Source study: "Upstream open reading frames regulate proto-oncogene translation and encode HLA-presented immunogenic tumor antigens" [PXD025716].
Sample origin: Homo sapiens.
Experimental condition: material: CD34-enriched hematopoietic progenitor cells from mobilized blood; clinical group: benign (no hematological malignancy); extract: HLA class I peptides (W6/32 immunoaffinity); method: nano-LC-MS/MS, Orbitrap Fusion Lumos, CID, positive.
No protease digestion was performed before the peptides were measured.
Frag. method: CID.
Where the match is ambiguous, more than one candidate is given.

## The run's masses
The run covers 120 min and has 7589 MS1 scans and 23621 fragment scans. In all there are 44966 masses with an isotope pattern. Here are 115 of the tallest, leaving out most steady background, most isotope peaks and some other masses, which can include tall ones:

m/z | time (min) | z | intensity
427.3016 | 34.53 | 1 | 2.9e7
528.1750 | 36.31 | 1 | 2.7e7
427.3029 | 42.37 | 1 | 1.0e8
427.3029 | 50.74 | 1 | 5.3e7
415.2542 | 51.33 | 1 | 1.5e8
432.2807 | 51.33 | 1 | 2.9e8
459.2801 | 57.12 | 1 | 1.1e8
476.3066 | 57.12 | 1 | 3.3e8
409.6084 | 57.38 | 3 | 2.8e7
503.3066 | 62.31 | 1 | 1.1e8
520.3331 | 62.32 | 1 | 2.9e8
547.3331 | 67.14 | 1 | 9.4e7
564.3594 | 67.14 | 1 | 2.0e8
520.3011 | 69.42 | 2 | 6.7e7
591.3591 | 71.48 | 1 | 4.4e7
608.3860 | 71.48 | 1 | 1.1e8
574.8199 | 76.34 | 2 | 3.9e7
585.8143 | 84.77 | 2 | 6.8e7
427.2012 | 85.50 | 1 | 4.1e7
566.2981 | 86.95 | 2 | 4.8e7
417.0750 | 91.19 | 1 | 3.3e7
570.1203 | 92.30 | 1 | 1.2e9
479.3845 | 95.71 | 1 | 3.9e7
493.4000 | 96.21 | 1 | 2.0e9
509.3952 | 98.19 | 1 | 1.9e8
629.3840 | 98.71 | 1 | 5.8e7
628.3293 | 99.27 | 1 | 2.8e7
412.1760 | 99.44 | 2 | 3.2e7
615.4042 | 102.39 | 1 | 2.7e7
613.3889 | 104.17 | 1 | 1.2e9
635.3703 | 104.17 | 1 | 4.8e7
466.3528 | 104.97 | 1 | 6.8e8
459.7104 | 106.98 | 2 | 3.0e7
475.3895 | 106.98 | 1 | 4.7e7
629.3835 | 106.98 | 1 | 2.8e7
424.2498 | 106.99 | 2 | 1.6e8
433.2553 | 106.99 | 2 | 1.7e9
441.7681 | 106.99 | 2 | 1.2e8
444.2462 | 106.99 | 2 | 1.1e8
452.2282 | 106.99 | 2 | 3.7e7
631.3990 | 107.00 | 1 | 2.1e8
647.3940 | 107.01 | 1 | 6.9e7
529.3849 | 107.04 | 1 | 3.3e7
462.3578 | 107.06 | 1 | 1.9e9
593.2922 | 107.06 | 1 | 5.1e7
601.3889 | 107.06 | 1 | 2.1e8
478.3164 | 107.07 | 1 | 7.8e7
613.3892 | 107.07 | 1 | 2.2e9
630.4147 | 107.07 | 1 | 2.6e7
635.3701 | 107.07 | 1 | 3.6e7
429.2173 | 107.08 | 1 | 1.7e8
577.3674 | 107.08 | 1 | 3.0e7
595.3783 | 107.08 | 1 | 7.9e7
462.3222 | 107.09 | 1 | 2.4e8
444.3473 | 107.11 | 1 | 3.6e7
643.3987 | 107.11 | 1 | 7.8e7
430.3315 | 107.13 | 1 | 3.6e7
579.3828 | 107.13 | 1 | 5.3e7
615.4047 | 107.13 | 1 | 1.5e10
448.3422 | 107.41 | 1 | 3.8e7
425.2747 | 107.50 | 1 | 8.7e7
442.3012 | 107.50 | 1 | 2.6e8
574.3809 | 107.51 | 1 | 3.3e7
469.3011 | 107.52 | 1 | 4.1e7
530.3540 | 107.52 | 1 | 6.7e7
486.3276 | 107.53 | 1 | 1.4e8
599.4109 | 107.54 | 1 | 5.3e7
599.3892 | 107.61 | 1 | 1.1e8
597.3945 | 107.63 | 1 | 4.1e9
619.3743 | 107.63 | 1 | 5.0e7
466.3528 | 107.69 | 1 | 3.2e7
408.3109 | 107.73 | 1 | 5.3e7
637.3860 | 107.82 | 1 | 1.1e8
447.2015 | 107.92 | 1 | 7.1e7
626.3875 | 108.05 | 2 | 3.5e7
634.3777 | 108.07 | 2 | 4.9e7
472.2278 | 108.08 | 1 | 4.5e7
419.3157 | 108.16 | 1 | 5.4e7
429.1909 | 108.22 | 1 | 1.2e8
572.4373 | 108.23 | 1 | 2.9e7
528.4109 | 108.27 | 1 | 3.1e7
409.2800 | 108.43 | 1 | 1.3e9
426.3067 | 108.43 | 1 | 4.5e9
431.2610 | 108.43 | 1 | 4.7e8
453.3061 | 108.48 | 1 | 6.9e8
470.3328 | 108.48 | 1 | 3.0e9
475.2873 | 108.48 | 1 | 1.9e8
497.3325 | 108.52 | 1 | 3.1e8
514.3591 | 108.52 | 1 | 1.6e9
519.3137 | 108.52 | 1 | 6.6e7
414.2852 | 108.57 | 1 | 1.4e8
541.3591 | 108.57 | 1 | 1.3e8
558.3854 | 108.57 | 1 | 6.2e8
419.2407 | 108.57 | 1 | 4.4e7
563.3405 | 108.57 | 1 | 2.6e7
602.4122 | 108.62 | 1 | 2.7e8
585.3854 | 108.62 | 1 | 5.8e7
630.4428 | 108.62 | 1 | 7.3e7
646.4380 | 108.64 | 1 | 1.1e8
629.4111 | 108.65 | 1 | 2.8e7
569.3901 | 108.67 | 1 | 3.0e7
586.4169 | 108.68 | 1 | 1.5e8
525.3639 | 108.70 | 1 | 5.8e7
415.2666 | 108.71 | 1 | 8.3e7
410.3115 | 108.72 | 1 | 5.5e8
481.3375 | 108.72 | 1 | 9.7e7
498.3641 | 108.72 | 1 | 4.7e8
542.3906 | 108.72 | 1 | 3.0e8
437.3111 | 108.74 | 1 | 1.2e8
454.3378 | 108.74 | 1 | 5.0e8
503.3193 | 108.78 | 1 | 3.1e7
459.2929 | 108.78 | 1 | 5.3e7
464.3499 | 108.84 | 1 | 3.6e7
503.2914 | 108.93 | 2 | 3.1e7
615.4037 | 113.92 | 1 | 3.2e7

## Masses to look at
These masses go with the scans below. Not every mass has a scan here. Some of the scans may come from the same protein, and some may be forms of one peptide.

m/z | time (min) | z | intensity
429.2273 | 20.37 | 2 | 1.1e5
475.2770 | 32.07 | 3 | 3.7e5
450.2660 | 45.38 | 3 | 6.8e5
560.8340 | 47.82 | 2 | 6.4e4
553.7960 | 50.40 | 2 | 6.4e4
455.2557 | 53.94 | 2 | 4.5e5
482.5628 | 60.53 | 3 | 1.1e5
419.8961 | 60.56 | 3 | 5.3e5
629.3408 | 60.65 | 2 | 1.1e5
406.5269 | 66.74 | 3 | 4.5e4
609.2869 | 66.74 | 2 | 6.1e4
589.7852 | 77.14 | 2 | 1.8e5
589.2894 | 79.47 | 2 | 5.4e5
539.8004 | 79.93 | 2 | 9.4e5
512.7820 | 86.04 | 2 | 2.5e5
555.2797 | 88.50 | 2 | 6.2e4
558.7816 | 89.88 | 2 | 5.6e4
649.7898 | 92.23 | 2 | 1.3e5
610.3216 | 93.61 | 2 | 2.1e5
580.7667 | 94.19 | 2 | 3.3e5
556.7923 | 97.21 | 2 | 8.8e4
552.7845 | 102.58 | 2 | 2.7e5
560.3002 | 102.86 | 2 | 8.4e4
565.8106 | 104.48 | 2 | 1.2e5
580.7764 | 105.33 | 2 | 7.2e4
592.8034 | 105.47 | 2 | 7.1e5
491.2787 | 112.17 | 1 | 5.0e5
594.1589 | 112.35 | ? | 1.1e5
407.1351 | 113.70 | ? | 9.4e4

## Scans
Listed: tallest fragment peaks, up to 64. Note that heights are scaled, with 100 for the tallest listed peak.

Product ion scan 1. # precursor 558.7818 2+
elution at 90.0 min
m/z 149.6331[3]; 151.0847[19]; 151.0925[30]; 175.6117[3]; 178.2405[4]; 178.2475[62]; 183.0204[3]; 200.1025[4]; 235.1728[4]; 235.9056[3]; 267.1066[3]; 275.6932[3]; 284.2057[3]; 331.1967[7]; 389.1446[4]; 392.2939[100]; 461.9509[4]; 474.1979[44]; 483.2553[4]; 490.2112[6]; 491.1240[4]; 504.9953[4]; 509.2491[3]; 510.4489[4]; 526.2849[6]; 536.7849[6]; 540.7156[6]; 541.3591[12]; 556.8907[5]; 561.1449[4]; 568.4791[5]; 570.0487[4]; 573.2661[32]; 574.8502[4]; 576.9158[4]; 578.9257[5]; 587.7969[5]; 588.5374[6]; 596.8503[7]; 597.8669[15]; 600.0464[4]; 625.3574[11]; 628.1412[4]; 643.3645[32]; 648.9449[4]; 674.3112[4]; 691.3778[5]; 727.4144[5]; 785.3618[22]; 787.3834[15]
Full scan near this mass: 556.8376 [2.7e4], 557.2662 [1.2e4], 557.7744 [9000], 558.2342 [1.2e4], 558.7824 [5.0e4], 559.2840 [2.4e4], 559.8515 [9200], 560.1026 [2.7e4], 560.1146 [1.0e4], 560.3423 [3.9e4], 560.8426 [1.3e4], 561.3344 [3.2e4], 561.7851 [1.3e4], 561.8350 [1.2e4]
Peak identities:
y4	474.1979
y5 +V	573.2661
y6 +T	674.3112
b6	643.3645
b5-18	526.2849
b6-18	625.3574
Putative peptide: SELLTVPDGW
Confidence in the match: fairly confident, 90%
Protein: KRR1 small subunit processome component homolog (KRR1, Q13601)

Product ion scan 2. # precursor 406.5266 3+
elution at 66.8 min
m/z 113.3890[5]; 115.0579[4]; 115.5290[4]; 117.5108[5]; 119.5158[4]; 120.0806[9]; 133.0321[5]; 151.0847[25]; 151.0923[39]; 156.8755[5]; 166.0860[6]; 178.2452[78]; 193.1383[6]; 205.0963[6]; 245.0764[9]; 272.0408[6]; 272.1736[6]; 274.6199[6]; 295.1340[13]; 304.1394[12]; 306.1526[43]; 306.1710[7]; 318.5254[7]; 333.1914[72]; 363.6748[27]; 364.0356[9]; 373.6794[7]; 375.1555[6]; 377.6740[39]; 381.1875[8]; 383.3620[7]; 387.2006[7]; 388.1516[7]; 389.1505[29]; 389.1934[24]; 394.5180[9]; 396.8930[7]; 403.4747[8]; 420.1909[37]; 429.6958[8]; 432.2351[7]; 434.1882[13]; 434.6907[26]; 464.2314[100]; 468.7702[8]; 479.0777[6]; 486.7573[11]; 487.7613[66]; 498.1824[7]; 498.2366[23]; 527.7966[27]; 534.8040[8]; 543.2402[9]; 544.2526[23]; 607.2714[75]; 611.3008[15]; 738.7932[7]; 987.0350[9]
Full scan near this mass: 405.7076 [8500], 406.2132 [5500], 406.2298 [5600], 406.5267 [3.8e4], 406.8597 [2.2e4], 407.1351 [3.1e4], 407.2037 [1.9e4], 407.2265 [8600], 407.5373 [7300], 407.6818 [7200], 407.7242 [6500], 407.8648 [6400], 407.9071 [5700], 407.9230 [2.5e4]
Peak identities:
y1 +W	205.0963
y2 +K	333.1914
y3 +M	464.2314
y4 +F	611.3008
y4(2+)	306.1526
b5	607.2714
b5(2+)	304.1394
b6(2+) +F	377.6740
b3-18	387.2006
b5-18(2+)	295.1340
b7-18(2+)	434.1882
b8-18(2+)	498.2366
immonium F	120.0806
Putative peptide: KEFSDFMKW
Confidence in the match: confident, 99%
Protein: UDP-sugar transporter protein SLC35A5 (SLC35A5, Q9BS91)

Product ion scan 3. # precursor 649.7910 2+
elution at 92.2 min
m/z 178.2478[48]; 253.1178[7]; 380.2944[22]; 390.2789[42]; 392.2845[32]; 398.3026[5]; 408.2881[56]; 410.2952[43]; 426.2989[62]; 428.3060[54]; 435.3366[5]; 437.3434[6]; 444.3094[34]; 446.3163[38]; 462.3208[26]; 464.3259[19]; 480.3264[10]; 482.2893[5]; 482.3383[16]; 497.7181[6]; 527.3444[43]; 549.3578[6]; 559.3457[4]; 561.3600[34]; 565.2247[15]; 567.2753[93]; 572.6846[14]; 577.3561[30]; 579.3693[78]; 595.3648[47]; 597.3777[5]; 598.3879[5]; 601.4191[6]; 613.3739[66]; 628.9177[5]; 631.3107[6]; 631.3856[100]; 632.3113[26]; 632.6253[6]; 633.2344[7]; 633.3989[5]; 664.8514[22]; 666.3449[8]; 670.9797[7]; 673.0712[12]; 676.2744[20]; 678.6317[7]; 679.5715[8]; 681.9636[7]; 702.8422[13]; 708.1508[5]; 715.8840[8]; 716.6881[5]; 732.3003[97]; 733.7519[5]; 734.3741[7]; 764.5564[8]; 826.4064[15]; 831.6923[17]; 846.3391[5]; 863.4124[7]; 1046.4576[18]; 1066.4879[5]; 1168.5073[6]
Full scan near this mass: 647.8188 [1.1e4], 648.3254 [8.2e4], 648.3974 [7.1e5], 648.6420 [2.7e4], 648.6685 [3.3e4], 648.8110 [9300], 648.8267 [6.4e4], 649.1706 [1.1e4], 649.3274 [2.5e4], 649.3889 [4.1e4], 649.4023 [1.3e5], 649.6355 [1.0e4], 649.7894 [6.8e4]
Peak identities:
y2 +SF	253.1178
y5 +NTV	567.2753
y6 +V	666.3449
b5	633.2344
b6 +V	732.3003
b7 +N	846.3391
b9 +TV	1046.4576
Putative peptide: AEWDMVNTVSF
Confidence in the match: fairly confident, 90%
Protein: TBC1 domain family member 15 (TBC1D15, Q8TC07)

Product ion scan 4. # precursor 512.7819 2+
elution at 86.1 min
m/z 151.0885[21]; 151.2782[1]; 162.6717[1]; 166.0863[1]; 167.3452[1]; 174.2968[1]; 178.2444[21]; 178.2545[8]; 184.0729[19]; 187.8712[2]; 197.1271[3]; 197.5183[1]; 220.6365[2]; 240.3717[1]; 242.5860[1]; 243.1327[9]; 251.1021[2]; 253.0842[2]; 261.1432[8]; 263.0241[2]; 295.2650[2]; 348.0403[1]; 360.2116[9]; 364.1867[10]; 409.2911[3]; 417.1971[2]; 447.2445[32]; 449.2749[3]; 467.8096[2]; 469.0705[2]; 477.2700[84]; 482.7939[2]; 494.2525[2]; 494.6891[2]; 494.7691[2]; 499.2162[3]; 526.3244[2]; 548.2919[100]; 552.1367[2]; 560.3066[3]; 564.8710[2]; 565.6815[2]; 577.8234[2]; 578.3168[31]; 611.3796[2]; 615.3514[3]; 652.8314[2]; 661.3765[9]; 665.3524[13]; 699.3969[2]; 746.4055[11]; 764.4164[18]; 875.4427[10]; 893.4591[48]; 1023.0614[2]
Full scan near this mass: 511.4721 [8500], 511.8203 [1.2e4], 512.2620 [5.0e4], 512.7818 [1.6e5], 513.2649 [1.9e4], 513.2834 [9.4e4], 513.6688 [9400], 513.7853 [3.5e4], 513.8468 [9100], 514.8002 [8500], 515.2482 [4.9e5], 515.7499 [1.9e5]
Peak identities:
y2 +EL	261.1432
y3 +V	360.2116
y4 +S	447.2445
y5 +T	548.2919
y6 +I	661.3765
b2 +SY	251.1021
b3 +L	364.1867
b4 +I	477.2700
b5 +T	578.3168
b6 +S	665.3524
b7 +V	764.4164
b8 +E	893.4591
y2-18	243.1327
b5-18	560.3066
b7-18	746.4055
b8-18	875.4427
a4	449.2749
int TSVE	417.1971
Putative peptide: SYLITSVEL
Confidence in the match: confident, 99%
Protein: Long-chain-fatty-acid--CoA ligase 4 (ACSL4, O60488)

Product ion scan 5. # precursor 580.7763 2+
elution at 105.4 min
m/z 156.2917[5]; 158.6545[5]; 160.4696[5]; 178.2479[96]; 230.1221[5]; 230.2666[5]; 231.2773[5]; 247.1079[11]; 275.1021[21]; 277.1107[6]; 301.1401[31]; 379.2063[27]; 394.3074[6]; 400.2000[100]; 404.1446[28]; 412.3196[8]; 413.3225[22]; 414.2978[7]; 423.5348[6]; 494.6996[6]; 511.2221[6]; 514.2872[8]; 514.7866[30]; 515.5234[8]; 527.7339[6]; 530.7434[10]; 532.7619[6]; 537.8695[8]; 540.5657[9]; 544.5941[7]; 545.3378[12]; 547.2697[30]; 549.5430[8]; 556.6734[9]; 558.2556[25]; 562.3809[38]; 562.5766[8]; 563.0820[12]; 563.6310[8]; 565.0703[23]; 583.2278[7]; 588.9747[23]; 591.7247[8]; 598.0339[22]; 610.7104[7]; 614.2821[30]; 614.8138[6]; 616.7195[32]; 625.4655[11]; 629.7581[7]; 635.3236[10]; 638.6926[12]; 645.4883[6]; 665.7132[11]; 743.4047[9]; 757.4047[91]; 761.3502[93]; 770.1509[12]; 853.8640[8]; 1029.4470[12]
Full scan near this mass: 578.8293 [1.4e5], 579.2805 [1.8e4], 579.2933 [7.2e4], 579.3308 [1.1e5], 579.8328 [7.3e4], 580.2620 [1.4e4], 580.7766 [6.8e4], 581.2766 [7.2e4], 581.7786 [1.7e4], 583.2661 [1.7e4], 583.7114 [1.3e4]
Peak identities:
y3 +HML	400.2000
y4 +F	547.2697
y6 +PL	757.4047
y6(2+)	379.2063
b2 +[-17.0265]-QY	275.1021
b3 +E	404.1446
b5 +PL	614.2821
b6 +F	761.3502
b8 +HM	1029.4470
a2	247.1079
Putative peptide: [-17.0265]-QYEPLFHML
Confidence in the match: confident, 99%
Protein: Phosphatidylinositol 4,5-bisphosphate 3-kinase catalytic subunit delta isoform (PIK3CD, O00329)

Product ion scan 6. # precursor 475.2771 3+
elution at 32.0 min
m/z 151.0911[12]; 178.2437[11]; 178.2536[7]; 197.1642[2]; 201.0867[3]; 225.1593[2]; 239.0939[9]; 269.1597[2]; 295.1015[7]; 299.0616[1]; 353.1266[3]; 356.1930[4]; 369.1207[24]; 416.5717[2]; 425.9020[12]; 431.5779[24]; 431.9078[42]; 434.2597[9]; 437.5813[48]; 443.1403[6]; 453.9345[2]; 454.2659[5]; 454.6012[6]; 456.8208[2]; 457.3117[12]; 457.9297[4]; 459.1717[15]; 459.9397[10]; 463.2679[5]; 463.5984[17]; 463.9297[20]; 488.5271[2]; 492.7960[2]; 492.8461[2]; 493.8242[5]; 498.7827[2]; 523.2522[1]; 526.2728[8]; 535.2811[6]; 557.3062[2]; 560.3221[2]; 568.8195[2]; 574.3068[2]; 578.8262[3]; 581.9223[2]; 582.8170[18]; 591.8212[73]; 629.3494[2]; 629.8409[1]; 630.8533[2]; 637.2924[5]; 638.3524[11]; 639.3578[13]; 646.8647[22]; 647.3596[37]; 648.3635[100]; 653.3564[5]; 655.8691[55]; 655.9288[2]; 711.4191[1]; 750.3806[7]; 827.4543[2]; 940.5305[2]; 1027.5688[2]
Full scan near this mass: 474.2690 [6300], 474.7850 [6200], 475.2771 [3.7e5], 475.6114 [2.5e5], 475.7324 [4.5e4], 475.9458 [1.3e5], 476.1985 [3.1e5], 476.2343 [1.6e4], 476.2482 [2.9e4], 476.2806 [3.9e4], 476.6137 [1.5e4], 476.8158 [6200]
Peak identities:
y2 +HL	269.1597
y3 +S	356.1930
y6 +NIK	711.4191
y7(2+) +R	434.2597
y8(2+) +E	498.7827
y9(2+) +W	591.8212
y10(2+) +L	648.3635
b4	557.3062
b6 +RN	827.4543
b7 +I	940.5305
b10(2+) +KSH	646.8647
y9-18(2+)	582.8170
y10-18(2+)	639.3578
b2-17	225.1593
b10-17(2+)	638.3524
Putative peptide: KLWERNIKSHL
Confidence in the match: confident, 99%
Protein: PEST proteolytic signal-containing nuclear protein (PCNP, Q8WW12)

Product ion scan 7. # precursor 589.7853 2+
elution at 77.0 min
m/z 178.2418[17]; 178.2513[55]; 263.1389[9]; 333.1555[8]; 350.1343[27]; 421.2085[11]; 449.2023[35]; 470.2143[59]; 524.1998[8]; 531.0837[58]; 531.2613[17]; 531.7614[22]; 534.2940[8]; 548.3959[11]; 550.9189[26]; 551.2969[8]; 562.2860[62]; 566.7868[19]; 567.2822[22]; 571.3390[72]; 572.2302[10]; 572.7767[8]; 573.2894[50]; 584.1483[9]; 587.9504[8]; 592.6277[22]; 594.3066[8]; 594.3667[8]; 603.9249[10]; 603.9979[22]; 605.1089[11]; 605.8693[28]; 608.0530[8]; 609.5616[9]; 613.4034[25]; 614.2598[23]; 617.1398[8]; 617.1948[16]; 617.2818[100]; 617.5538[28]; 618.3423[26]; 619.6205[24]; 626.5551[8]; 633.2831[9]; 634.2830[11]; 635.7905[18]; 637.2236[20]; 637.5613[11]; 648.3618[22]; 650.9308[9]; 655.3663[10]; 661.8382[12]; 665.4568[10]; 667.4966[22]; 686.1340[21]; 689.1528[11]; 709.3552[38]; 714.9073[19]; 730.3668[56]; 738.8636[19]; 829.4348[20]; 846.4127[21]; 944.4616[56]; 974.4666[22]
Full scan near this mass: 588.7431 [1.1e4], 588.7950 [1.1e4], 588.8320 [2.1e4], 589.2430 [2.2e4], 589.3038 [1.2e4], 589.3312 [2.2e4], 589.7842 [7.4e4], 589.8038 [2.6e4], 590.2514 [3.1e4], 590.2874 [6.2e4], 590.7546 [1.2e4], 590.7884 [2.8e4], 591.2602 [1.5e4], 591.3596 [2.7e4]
Peak identities:
y2 +QW	333.1555
y3 +H	470.2143
y4 +F	617.2818
y5 +L	730.3668
y6 +V	829.4348
y7 +D	944.4616
b3 +AYD	350.1343
b4 +V	449.2023
b5 +L	562.2860
b6 +F	709.3552
b7 +H	846.4127
b8 +Q	974.4666
a4	421.2085
a5	534.2940
Putative peptide: AYDVLFHQW
Confidence in the match: confident, 99%
Protein: Maestro heat-like repeat-containing protein family member 1 (MROH1, Q8NDA8)

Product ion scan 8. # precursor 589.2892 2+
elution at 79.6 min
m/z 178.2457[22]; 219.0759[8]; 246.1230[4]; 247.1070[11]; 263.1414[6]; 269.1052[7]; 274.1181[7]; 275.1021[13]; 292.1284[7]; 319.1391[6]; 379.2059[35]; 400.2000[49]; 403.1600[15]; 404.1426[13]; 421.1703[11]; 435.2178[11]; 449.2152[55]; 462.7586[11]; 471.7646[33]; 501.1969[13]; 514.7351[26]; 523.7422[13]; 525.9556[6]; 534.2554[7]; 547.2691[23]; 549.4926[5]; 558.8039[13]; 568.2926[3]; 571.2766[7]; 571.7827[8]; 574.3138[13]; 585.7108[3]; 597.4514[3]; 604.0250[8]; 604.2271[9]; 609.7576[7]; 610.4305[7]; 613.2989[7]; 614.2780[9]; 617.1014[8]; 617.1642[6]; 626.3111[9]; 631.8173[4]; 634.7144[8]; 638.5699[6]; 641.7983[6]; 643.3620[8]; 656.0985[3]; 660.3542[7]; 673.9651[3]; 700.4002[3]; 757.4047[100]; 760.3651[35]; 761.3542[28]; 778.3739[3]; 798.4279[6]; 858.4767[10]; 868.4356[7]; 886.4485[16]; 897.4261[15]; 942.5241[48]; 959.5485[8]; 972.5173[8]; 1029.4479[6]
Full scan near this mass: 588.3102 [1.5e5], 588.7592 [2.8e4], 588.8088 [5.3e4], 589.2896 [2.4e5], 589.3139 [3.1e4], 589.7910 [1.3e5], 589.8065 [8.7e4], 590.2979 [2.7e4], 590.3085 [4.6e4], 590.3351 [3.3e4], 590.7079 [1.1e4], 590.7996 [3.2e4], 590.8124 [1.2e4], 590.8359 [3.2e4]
Compared with scan 5, the neutral mass is about 17.03 Da heavier. Shared peaks include that scan's y3, y4, y6 and y6(2+). Shifted by that mass: scan 5's b2 to 292.1284, b3 to 421.1703, b6 to 778.3739.
Peak identities:
y2 +ML	263.1414
y3 +H	400.2000
y4 +F	547.2691
y5 +L	660.3542
y6 +P	757.4047
y6(2+)	379.2059
y7 +E	886.4485
b2 +QY	292.1284
b3 +E	421.1703
b6 +PLF	778.3739
b8(2+) +HM	523.7422
y7-18	868.4356
b2-18	274.1181
b2-17	275.1021
b3-18	403.1600
b3-17	404.1426
b4-17	501.1969
b5-18	613.2989
b5-17	614.2780
b6-18	760.3651
b6-17	761.3542
b7-18	897.4261
b7-18(2+)	449.2152
b8-17	1029.4479
b8-18(2+)	514.7351
int HM	269.1052
int PLFHM	626.3111
Putative peptide: QYEPLFHML
Confidence in the match: confident, 99%
Protein: Phosphatidylinositol 4,5-bisphosphate 3-kinase catalytic subunit delta isoform (PIK3CD, O00329)

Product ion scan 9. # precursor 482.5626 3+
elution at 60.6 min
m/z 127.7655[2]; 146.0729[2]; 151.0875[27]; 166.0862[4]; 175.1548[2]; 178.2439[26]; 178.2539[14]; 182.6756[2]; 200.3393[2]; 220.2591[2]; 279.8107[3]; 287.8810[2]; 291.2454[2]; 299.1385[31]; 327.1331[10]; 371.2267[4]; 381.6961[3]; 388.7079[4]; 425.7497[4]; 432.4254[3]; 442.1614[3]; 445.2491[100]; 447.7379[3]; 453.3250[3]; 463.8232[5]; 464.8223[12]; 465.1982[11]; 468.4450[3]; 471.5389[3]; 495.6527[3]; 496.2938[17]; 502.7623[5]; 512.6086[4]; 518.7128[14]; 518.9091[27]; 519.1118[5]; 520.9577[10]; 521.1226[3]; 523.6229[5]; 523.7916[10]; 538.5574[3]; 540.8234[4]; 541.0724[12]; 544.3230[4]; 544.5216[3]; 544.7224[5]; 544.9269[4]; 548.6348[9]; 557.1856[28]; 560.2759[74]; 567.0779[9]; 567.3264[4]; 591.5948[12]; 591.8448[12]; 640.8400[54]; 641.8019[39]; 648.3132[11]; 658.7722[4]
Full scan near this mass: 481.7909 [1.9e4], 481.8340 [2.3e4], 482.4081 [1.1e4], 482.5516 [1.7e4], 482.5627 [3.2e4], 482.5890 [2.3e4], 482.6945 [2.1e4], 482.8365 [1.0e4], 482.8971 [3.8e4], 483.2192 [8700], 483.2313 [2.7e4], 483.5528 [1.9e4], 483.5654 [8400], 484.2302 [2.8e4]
Peak identities:
y1 +F	166.0862
y4 +YRY	648.3132
y5(2+) +K	388.7079
y6(2+) +L	445.2491
y7(2+) +D	502.7623
y8(2+) +D	560.2759
y9(2+) +Y	641.8019
b2 +YY	327.1331
b3 +D	442.1614
b4 +D	557.1856
a2	299.1385
Putative peptide: YYDDLKYRYF
Confidence in the match: confident, 99%
Protein: CMP-N-acetylneuraminate-poly-alpha-2,8-sialyltransferase (ST8SIA4, Q92187)

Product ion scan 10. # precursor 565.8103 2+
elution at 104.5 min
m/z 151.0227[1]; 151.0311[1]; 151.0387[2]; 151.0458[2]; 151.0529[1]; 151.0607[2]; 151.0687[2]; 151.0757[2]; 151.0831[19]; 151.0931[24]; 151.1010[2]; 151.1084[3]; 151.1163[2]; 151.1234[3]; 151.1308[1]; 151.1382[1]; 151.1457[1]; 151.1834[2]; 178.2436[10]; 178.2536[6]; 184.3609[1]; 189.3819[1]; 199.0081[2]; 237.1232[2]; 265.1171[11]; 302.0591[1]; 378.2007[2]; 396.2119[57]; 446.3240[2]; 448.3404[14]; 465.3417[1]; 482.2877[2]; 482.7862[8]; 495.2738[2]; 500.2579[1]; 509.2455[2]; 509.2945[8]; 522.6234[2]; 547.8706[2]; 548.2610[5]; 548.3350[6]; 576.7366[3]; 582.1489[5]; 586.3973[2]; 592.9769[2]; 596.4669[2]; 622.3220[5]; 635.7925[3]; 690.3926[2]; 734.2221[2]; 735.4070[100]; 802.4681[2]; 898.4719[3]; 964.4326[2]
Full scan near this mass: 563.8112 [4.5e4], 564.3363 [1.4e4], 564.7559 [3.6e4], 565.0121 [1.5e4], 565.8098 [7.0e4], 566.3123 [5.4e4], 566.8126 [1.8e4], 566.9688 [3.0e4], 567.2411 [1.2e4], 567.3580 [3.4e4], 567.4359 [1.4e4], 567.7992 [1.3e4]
Peak identities:
y3 +YTL	396.2119
y4 +L	509.2945
b4	509.2455
b5 +L	622.3220
b6 +L	735.4070
b7 +Y	898.4719
y3-18	378.2007
y7-18	802.4681
int YT-28	237.1232
int YT	265.1171
Putative peptide: FYPTLLYTL
Confidence in the match: confident, 98%
Protein: Phosphatidylglycerophosphatase and protein-tyrosine phosphatase 1 (PTPMT1, Q8WUK0)

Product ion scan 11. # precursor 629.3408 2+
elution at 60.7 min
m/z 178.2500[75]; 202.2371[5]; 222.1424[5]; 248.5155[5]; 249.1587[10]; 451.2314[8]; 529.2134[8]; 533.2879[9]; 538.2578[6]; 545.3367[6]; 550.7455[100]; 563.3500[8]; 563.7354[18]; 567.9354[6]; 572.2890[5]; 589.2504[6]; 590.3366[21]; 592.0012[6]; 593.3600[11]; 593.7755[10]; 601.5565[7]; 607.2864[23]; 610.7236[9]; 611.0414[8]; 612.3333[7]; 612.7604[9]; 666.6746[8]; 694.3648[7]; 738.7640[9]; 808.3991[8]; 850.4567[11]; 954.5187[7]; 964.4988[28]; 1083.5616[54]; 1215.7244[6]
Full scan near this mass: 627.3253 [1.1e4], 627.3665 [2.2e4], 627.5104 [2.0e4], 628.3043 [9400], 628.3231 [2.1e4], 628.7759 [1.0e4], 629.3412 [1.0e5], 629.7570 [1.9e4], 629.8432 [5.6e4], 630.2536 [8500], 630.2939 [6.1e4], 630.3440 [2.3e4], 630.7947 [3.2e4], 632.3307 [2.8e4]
Peak identities:
y3 +FER	451.2314
b4	538.2578
b5 +R	694.3648
b7 +IF	954.5187
b8 +E	1083.5616
y6-17	850.4567
y7-17	964.4988
b8-18(2+)	533.2879
a2	249.1587
Putative peptide: IYNFRIFER
Confidence in the match: confident, 99%
Protein: Ubiquitin-associated domain-containing protein 2 (UBAC2, Q8NBM4)

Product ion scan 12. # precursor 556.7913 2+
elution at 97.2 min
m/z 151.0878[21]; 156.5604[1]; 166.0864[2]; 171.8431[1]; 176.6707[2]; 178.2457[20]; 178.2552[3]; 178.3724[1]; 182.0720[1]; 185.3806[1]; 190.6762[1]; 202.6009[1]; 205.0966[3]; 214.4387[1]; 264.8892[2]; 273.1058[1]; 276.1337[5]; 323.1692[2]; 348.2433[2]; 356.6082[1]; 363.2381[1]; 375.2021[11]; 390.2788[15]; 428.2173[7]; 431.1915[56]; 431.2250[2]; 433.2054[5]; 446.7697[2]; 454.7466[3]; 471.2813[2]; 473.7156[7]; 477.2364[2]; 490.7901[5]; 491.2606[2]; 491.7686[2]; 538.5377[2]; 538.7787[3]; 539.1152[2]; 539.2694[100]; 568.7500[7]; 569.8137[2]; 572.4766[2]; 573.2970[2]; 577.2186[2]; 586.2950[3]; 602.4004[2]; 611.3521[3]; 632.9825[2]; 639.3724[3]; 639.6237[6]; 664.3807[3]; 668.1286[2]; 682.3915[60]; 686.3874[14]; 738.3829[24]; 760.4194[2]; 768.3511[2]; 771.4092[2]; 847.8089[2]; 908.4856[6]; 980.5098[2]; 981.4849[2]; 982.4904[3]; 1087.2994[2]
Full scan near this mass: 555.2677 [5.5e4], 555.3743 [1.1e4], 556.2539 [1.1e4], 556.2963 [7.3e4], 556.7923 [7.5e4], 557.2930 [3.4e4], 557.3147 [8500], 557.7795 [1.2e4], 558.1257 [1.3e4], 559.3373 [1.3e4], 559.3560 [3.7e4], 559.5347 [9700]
Peak identities:
y1 +W	205.0966
y3 +PE	431.1915
y6 +PPL	738.3829
b2 +QF	276.1337
b3 +V	375.2021
b6 +PPL	682.3915
b8 +PE	908.4856
b6-18	664.3807
Putative peptide: QFVPPLPEW
Confidence in the match: fairly confident, 95%
Protein: Lysine-specific histone demethylase 1A (KDM1A, O60341)

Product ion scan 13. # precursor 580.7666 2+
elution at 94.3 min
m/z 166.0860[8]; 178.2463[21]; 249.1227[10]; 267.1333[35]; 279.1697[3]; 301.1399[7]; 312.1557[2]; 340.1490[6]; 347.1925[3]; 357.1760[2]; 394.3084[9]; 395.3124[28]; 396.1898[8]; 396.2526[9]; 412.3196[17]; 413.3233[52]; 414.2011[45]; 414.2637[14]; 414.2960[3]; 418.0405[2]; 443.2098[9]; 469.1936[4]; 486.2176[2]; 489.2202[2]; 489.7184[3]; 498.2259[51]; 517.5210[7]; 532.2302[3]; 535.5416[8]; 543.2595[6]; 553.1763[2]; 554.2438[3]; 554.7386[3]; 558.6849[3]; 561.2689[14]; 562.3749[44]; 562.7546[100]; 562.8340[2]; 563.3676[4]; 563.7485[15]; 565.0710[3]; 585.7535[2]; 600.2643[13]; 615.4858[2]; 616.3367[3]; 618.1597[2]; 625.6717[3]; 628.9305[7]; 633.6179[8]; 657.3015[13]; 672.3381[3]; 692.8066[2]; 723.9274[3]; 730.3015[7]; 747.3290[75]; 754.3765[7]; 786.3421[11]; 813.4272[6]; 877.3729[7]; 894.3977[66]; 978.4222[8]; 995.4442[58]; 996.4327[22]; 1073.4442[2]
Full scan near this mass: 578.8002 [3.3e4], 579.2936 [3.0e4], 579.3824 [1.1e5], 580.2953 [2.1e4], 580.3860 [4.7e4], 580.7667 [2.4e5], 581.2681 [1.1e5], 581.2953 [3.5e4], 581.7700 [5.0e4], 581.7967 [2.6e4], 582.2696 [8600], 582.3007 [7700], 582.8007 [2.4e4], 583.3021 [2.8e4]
Peak identities:
y1 +F	166.0860
y2 +T	267.1333
y3 +F	414.2011
y4 +F	561.2689
b3 +QEV	357.1760
b4 +E	486.2176
b5 +N	600.2643
b6 +F	747.3290
b7 +F	894.3977
b8 +T	995.4442
y2-18	249.1227
y3-18	396.1898
y4-18	543.2595
y5-18	657.3015
y6-18	786.3421
b3-17	340.1490
b4-17	469.1936
b6-17	730.3015
b7-17	877.3729
b8-17	978.4222
Putative peptide: QEVENFFTF
Confidence in the match: confident, 99%
Protein: Calcium uptake protein 1, mitochondrial (MICU1, Q9BPX6)

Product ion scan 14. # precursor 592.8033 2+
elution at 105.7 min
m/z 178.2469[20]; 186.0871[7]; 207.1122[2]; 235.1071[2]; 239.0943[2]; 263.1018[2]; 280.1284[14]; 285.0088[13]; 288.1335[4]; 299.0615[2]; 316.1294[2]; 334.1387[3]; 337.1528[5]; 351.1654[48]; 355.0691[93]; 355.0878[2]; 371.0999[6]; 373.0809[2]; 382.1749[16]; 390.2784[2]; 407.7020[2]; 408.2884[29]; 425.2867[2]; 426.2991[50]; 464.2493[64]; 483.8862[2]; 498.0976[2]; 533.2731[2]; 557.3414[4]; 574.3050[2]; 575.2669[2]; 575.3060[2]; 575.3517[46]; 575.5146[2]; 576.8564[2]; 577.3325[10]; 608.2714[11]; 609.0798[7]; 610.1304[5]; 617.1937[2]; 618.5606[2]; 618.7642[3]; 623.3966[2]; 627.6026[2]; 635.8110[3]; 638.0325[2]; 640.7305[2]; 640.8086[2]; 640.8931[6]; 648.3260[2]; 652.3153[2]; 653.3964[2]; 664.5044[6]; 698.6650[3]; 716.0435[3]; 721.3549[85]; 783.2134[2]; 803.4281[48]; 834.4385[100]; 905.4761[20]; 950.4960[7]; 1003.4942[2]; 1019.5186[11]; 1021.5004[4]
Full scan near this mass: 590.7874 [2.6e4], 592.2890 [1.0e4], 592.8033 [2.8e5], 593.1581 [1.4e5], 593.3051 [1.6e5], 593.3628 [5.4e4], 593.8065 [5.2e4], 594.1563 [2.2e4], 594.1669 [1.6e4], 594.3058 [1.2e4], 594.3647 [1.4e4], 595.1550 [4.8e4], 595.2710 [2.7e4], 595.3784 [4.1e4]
Peak identities:
y2 +NF	280.1284
y3 +A	351.1654
y4 +I	464.2493
y5 +L	577.3325
y7 +PE	803.4281
y8 +F	950.4960
b2 +AY	235.1071
b3 +F	382.1749
b5 +PE	608.2714
b6 +L	721.3549
b7 +I	834.4385
b8 +A	905.4761
b9 +N	1019.5186
y2-17	263.1018
y3-17	334.1387
a2	207.1122
int AN	186.0871
Putative peptide: AYFPELIANF
Confidence in the match: confident, 99%
Protein: Mitochondrial outer membrane protein SLC25A46 (SLC25A46, Q96AG3)

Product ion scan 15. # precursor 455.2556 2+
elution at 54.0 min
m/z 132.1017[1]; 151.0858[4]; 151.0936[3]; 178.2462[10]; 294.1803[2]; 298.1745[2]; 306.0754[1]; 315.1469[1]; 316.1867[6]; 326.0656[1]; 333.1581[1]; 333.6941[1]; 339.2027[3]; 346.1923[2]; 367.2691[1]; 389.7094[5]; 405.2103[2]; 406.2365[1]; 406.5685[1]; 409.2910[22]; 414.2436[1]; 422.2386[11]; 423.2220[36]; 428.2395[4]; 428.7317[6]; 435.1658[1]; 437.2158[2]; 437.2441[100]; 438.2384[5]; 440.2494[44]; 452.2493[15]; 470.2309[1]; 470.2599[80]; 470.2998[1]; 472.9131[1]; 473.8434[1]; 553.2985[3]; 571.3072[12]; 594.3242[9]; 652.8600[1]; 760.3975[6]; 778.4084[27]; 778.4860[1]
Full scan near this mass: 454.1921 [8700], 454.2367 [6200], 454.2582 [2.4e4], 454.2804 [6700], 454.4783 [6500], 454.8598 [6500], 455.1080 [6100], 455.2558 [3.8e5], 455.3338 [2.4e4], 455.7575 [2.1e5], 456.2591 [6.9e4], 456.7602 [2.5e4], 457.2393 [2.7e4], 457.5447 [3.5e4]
Peak identities:
y1 +I	132.1017
y3 +PS	316.1867
y5 +PG	470.2599
y6 +T	571.3072
b3 +QPI	339.2027
b4 +T	440.2494
b6 +PG	594.3242
b8 +PS	778.4084
y3-18	298.1745
y5-18	452.2493
y6-18	553.2985
b4-18	422.2386
b4-17	423.2220
b8-18	760.3975
Putative peptide: QPITPGPSI
Confidence in the match: confident, 99%
Protein: Lysine-specific histone demethylase 1A (KDM1A, O60341)

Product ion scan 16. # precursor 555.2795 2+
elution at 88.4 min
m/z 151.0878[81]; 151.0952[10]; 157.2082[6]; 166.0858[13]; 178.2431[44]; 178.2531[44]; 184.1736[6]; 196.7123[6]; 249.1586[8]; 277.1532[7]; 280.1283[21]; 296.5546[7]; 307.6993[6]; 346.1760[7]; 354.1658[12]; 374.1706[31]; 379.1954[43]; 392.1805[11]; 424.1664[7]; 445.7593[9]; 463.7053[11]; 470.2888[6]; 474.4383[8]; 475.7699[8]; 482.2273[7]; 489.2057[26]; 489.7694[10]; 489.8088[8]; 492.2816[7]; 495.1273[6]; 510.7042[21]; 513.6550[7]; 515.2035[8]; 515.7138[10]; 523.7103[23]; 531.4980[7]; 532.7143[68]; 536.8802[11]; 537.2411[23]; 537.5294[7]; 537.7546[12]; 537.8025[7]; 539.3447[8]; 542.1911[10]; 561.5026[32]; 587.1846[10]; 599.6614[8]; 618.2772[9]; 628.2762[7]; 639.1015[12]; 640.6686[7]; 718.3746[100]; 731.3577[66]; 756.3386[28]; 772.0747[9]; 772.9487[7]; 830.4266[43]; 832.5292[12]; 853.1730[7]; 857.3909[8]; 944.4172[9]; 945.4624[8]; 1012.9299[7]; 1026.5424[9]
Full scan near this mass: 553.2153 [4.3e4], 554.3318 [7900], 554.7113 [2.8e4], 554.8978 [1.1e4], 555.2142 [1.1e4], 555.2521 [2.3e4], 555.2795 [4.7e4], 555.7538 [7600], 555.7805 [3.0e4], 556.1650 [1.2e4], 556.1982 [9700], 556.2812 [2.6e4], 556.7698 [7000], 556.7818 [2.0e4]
Peak identities:
y1 +F	166.0858
y2 +N	280.1283
y3 +V	379.1954
y4 +I	492.2816
y6 +PE	718.3746
b3 +EYV	392.1805
b5 +PE	618.2772
b6 +I	731.3577
b7 +V	830.4266
b3-18	374.1706
Putative peptide: EYVPEIVNF
Confidence in the match: confident, 99%
Protein: Cysteine--tRNA ligase, cytoplasmic (CARS1, P49589)

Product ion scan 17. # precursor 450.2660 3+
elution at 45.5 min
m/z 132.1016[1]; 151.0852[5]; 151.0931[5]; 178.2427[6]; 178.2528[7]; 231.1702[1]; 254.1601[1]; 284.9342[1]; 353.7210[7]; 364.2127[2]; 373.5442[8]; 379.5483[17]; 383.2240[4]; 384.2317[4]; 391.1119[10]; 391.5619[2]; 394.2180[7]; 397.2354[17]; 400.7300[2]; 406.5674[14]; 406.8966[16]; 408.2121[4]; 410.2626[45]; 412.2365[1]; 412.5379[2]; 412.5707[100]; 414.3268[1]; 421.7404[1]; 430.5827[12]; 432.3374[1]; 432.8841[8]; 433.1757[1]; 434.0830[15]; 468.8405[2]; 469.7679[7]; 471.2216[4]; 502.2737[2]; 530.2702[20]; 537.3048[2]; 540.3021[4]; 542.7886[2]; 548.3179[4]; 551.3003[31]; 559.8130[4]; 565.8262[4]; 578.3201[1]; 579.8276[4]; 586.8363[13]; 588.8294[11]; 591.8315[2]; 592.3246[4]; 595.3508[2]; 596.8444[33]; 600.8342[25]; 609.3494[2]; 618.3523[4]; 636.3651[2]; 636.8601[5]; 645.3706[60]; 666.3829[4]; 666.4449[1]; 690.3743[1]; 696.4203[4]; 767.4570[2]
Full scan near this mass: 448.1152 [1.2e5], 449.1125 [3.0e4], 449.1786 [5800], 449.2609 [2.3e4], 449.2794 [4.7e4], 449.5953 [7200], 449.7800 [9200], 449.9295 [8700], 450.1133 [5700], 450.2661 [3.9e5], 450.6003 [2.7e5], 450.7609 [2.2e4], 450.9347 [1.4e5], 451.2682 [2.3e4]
Peak identities:
y1 +L	132.1016
y2 +V	231.1702
y6(2+)	410.2626
y8(2+) +FE	548.3179
y9(2+) +P	596.8444
b2 +RP	254.1601
b4 +FE	530.2702
b6(2+) +RR	421.7404
b8(2+) +LY	559.8130
b9(2+) +V	609.3494
b7-17(2+)	469.7679
b8-17(2+)	551.3003
b9-17(2+)	600.8342
a4	502.2737
Putative peptide: RPFERRLYVL
Confidence in the match: confident, 99%
Protein: General transcription factor 3C polypeptide 1 (GTF3C1, Q12789)

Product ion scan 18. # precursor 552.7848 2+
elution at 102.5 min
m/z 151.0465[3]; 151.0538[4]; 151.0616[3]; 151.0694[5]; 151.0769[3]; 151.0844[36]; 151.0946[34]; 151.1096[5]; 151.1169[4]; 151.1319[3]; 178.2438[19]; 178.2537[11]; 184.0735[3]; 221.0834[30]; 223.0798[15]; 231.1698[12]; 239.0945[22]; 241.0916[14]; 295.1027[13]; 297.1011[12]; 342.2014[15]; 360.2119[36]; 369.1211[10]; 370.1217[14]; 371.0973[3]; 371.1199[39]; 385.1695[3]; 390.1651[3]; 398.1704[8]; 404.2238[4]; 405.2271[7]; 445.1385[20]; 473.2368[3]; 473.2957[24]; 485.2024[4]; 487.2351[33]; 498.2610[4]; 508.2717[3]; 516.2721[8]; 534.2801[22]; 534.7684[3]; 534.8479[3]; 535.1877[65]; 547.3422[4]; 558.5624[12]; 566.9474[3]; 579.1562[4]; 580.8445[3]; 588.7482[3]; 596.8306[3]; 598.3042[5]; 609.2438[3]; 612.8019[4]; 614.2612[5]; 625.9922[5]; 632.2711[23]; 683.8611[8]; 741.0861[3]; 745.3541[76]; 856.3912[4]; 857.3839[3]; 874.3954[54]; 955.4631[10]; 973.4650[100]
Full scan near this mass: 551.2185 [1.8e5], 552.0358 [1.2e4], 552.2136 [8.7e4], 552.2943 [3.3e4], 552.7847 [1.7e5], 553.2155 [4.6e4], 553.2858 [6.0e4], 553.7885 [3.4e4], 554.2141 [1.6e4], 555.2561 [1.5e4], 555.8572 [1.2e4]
Peak identities:
y2 +VL	231.1698
y3 +E	360.2119
y4 +L	473.2957
b3 +YYA	398.1704
b4 +S	485.2024
b5 +F	632.2711
b6 +L	745.3541
b7 +E	874.3954
b8 +V	973.4650
y3-18	342.2014
b5-18	614.2612
b7-18	856.3912
b8-18	955.4631
Putative peptide: YYASFLEVL
Confidence in the match: confident, 99%
Protein: Eukaryotic translation initiation factor 3 subunit J (EIF3J, O75822)

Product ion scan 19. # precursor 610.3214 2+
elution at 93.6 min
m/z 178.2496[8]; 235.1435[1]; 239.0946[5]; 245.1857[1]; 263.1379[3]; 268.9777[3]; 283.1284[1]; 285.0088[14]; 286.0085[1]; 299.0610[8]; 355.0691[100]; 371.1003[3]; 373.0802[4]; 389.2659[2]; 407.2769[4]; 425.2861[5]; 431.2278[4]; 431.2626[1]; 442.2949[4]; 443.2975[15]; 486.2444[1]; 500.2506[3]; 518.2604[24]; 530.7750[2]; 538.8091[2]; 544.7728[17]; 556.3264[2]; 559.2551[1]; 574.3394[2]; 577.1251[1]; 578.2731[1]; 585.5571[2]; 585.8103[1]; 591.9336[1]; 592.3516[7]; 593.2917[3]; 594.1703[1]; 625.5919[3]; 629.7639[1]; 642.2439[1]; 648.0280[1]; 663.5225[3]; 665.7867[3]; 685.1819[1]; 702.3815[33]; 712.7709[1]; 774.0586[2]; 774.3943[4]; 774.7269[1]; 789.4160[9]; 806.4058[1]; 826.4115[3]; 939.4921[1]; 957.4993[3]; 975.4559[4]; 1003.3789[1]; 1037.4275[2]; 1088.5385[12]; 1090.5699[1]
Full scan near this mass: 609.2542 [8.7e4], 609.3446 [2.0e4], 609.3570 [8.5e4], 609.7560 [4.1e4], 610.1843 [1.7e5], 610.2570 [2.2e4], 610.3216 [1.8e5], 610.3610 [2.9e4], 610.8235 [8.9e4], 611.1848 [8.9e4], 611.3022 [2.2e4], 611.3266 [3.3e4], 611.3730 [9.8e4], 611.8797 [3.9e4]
Peak identities:
y2 +LI	245.1857
y3 +W	431.2626
y6 +PSS	702.3815
y7 +S	789.4160
y9 +PA	957.4993
b2 +VY	263.1379
b4 +PA	431.2278
b5 +S	518.2604
b9	975.4559
b10 +L	1088.5385
y9-18	939.4921
b5-18	500.2506
a2	235.1435
Putative peptide: VYPASPSSWLI
Confidence in the match: confident, 99%
Protein: Carnitine O-palmitoyltransferase 1, liver isoform (CPT1A, P50416)

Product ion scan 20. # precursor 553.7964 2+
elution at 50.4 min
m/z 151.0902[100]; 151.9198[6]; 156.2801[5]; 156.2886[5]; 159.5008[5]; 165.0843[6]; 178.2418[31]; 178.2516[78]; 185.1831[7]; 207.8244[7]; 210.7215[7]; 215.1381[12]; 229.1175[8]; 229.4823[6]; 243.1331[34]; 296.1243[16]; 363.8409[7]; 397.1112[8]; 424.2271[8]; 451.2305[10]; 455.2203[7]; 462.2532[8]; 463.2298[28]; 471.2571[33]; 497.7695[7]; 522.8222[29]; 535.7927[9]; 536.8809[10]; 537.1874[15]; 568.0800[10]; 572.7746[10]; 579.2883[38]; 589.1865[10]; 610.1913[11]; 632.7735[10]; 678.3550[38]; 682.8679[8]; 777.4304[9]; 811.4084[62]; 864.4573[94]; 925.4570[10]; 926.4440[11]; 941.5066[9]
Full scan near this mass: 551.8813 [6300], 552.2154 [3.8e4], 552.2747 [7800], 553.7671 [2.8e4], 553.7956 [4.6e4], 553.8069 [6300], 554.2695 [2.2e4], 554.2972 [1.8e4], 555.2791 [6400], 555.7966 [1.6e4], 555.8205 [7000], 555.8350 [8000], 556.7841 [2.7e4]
Peak identities:
y3 +ERF	451.2305
y4 +Q	579.2883
y5 +V	678.3550
y6 +V	777.4304
y7 +S	864.4573
b2 +LE	243.1331
b8	941.5066
b8(2+)	471.2571
b8-18(2+)	462.2532
a2	215.1381
Putative peptide: LESVVQERF
Confidence in the match: confident, 99%
Protein: DNA-directed RNA polymerase III subunit RPC3 (POLR3C, Q9BUI4)

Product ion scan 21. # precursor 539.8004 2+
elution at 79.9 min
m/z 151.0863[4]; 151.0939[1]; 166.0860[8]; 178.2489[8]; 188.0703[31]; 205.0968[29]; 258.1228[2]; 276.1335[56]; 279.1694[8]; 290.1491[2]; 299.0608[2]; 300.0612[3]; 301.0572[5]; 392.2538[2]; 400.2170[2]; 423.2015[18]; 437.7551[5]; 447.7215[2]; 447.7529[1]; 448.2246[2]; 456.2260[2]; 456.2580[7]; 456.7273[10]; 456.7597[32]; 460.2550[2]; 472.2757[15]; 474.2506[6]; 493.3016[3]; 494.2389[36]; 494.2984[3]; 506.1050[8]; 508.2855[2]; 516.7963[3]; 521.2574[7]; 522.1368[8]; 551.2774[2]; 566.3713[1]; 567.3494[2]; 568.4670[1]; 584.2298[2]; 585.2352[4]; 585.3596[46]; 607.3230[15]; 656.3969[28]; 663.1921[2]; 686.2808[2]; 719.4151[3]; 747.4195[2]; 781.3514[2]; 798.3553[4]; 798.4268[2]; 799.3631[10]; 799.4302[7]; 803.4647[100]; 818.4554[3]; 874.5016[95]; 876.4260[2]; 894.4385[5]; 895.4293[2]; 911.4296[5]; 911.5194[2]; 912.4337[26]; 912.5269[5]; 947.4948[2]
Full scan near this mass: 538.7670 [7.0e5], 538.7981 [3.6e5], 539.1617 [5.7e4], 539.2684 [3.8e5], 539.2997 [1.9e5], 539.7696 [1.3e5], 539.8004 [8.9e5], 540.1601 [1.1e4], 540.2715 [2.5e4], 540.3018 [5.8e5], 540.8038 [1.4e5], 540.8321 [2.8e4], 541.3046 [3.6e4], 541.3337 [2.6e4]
Peak identities:
y1 +W	205.0968
y2 +A	276.1335
y3 +F	423.2015
y4 +A	494.2389
y5 +I	607.3230
b4	472.2757
b5 +I	585.3596
b6 +A	656.3969
b7 +F	803.4647
b8 +A	874.5016
b8(2+)	437.7551
y2-18	258.1228
b5-18	567.3494
int AFA	290.1491
Putative peptide: KETIIAFAW
Confidence in the match: confident, 99%
Protein: Eukaryotic translation initiation factor 3 subunit B (EIF3B, P55884)

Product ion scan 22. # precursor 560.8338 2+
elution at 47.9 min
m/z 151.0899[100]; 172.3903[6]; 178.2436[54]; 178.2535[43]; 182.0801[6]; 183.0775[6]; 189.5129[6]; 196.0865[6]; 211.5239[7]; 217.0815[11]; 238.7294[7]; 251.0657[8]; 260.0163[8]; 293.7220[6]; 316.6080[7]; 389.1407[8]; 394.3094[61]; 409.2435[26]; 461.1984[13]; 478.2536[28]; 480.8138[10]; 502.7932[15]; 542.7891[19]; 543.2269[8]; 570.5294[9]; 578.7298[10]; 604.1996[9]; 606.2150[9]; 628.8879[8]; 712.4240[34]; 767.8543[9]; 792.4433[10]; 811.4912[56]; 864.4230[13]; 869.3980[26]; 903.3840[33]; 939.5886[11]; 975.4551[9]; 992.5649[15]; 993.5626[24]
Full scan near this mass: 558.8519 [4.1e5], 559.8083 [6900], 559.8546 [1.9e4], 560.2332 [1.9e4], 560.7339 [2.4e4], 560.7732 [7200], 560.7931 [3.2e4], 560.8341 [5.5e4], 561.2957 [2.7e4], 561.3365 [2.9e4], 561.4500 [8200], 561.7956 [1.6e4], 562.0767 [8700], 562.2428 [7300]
Peak identities:
y1 +Y	182.0801
y3 +VK	409.2435
y8	992.5649
b6	712.4240
b7 +V	811.4912
b8 +K	939.5886
Putative peptide: KEVLLEVKY
Confidence in the match: fairly confident, 90%
Protein: Beta-1-syntrophin (SNTB1, Q13884)

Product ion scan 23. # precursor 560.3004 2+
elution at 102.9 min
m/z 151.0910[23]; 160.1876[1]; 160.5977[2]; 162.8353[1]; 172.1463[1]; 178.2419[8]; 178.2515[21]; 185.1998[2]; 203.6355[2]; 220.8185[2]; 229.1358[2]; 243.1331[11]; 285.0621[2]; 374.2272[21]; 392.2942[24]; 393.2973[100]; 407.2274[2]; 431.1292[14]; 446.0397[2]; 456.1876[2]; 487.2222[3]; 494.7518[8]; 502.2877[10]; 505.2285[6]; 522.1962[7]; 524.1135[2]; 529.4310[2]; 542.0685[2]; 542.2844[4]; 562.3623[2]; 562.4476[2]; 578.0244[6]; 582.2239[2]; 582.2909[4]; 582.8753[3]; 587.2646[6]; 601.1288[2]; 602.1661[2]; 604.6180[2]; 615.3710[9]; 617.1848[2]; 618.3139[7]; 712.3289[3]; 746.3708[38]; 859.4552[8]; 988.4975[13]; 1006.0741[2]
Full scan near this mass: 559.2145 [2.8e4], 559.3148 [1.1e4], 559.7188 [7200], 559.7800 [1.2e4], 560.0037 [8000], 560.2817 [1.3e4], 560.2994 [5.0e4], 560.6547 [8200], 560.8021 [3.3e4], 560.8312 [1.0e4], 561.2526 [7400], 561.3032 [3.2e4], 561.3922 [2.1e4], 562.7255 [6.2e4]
Peak identities:
y3 +LEL	374.2272
y4 +Q	502.2877
y5 +L	615.3710
b4	505.2285
b5 +L	618.3139
b6 +Q	746.3708
b7 +L	859.4552
b8 +E	988.4975
y2-18	243.1331
b4-18	487.2222
Putative peptide: EEFVLQLEL
Confidence in the match: confident, 99%
Protein: General transcription factor 3C polypeptide 1 (GTF3C1, Q12789)

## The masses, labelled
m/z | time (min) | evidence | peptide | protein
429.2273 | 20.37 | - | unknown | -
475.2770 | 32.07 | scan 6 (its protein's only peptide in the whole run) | KLWERNIKSHL | PCNP (rests on one peptide)
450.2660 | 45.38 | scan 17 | RPFERRLYVL | GTF3C1
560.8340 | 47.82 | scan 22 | KEVLLEVKY | SNTB1
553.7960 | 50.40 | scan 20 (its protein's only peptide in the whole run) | LESVVQERF | POLR3C (rests on one peptide)
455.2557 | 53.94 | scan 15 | QPITPGPSI | KDM1A
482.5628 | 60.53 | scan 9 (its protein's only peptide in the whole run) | YYDDLKYRYF | ST8SIA4 (rests on one peptide)
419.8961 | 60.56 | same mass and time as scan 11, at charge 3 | IYNFRIFER | UBAC2
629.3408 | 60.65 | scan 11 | IYNFRIFER | UBAC2
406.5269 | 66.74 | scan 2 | KEFSDFMKW | SLC35A5
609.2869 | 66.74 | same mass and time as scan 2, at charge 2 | KEFSDFMKW | SLC35A5
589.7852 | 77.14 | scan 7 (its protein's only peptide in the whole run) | AYDVLFHQW | MROH1 (rests on one peptide)
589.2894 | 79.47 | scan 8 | QYEPLFHML | PIK3CD
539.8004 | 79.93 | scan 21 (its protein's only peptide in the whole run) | KETIIAFAW | EIF3B (rests on one peptide)
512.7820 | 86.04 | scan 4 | SYLITSVEL | ACSL4
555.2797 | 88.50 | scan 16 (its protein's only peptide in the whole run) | EYVPEIVNF | CARS1 (rests on one peptide)
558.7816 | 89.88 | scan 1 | SELLTVPDGW | KRR1
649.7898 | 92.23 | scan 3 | AEWDMVNTVSF | TBC1D15
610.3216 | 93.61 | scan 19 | VYPASPSSWLI | CPT1A
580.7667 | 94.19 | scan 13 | QEVENFFTF | MICU1
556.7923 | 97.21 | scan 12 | QFVPPLPEW | KDM1A
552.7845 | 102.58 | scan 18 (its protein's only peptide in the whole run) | YYASFLEVL | EIF3J (rests on one peptide)
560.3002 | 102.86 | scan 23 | EEFVLQLEL | GTF3C1
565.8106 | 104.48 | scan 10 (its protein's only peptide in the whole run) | FYPTLLYTL | PTPMT1 (rests on one peptide)
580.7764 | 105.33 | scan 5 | [-17.0265]-QYEPLFHML | PIK3CD
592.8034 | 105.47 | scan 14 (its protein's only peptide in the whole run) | AYFPELIANF | SLC25A46 (rests on one peptide)
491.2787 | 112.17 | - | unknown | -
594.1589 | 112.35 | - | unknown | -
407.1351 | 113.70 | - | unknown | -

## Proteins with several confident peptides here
- Scans 12 and 15: 2 peptides of Lysine-specific histone demethylase 1A (KDM1A, O60341). These scans cover residues 638-646 and 778-786 of its 852 residues.
- Scans 17 and 23: 2 peptides of General transcription factor 3C polypeptide 1 (GTF3C1, Q12789). These scans cover residues 1019-1028 and 1723-1731 of its 2109 residues.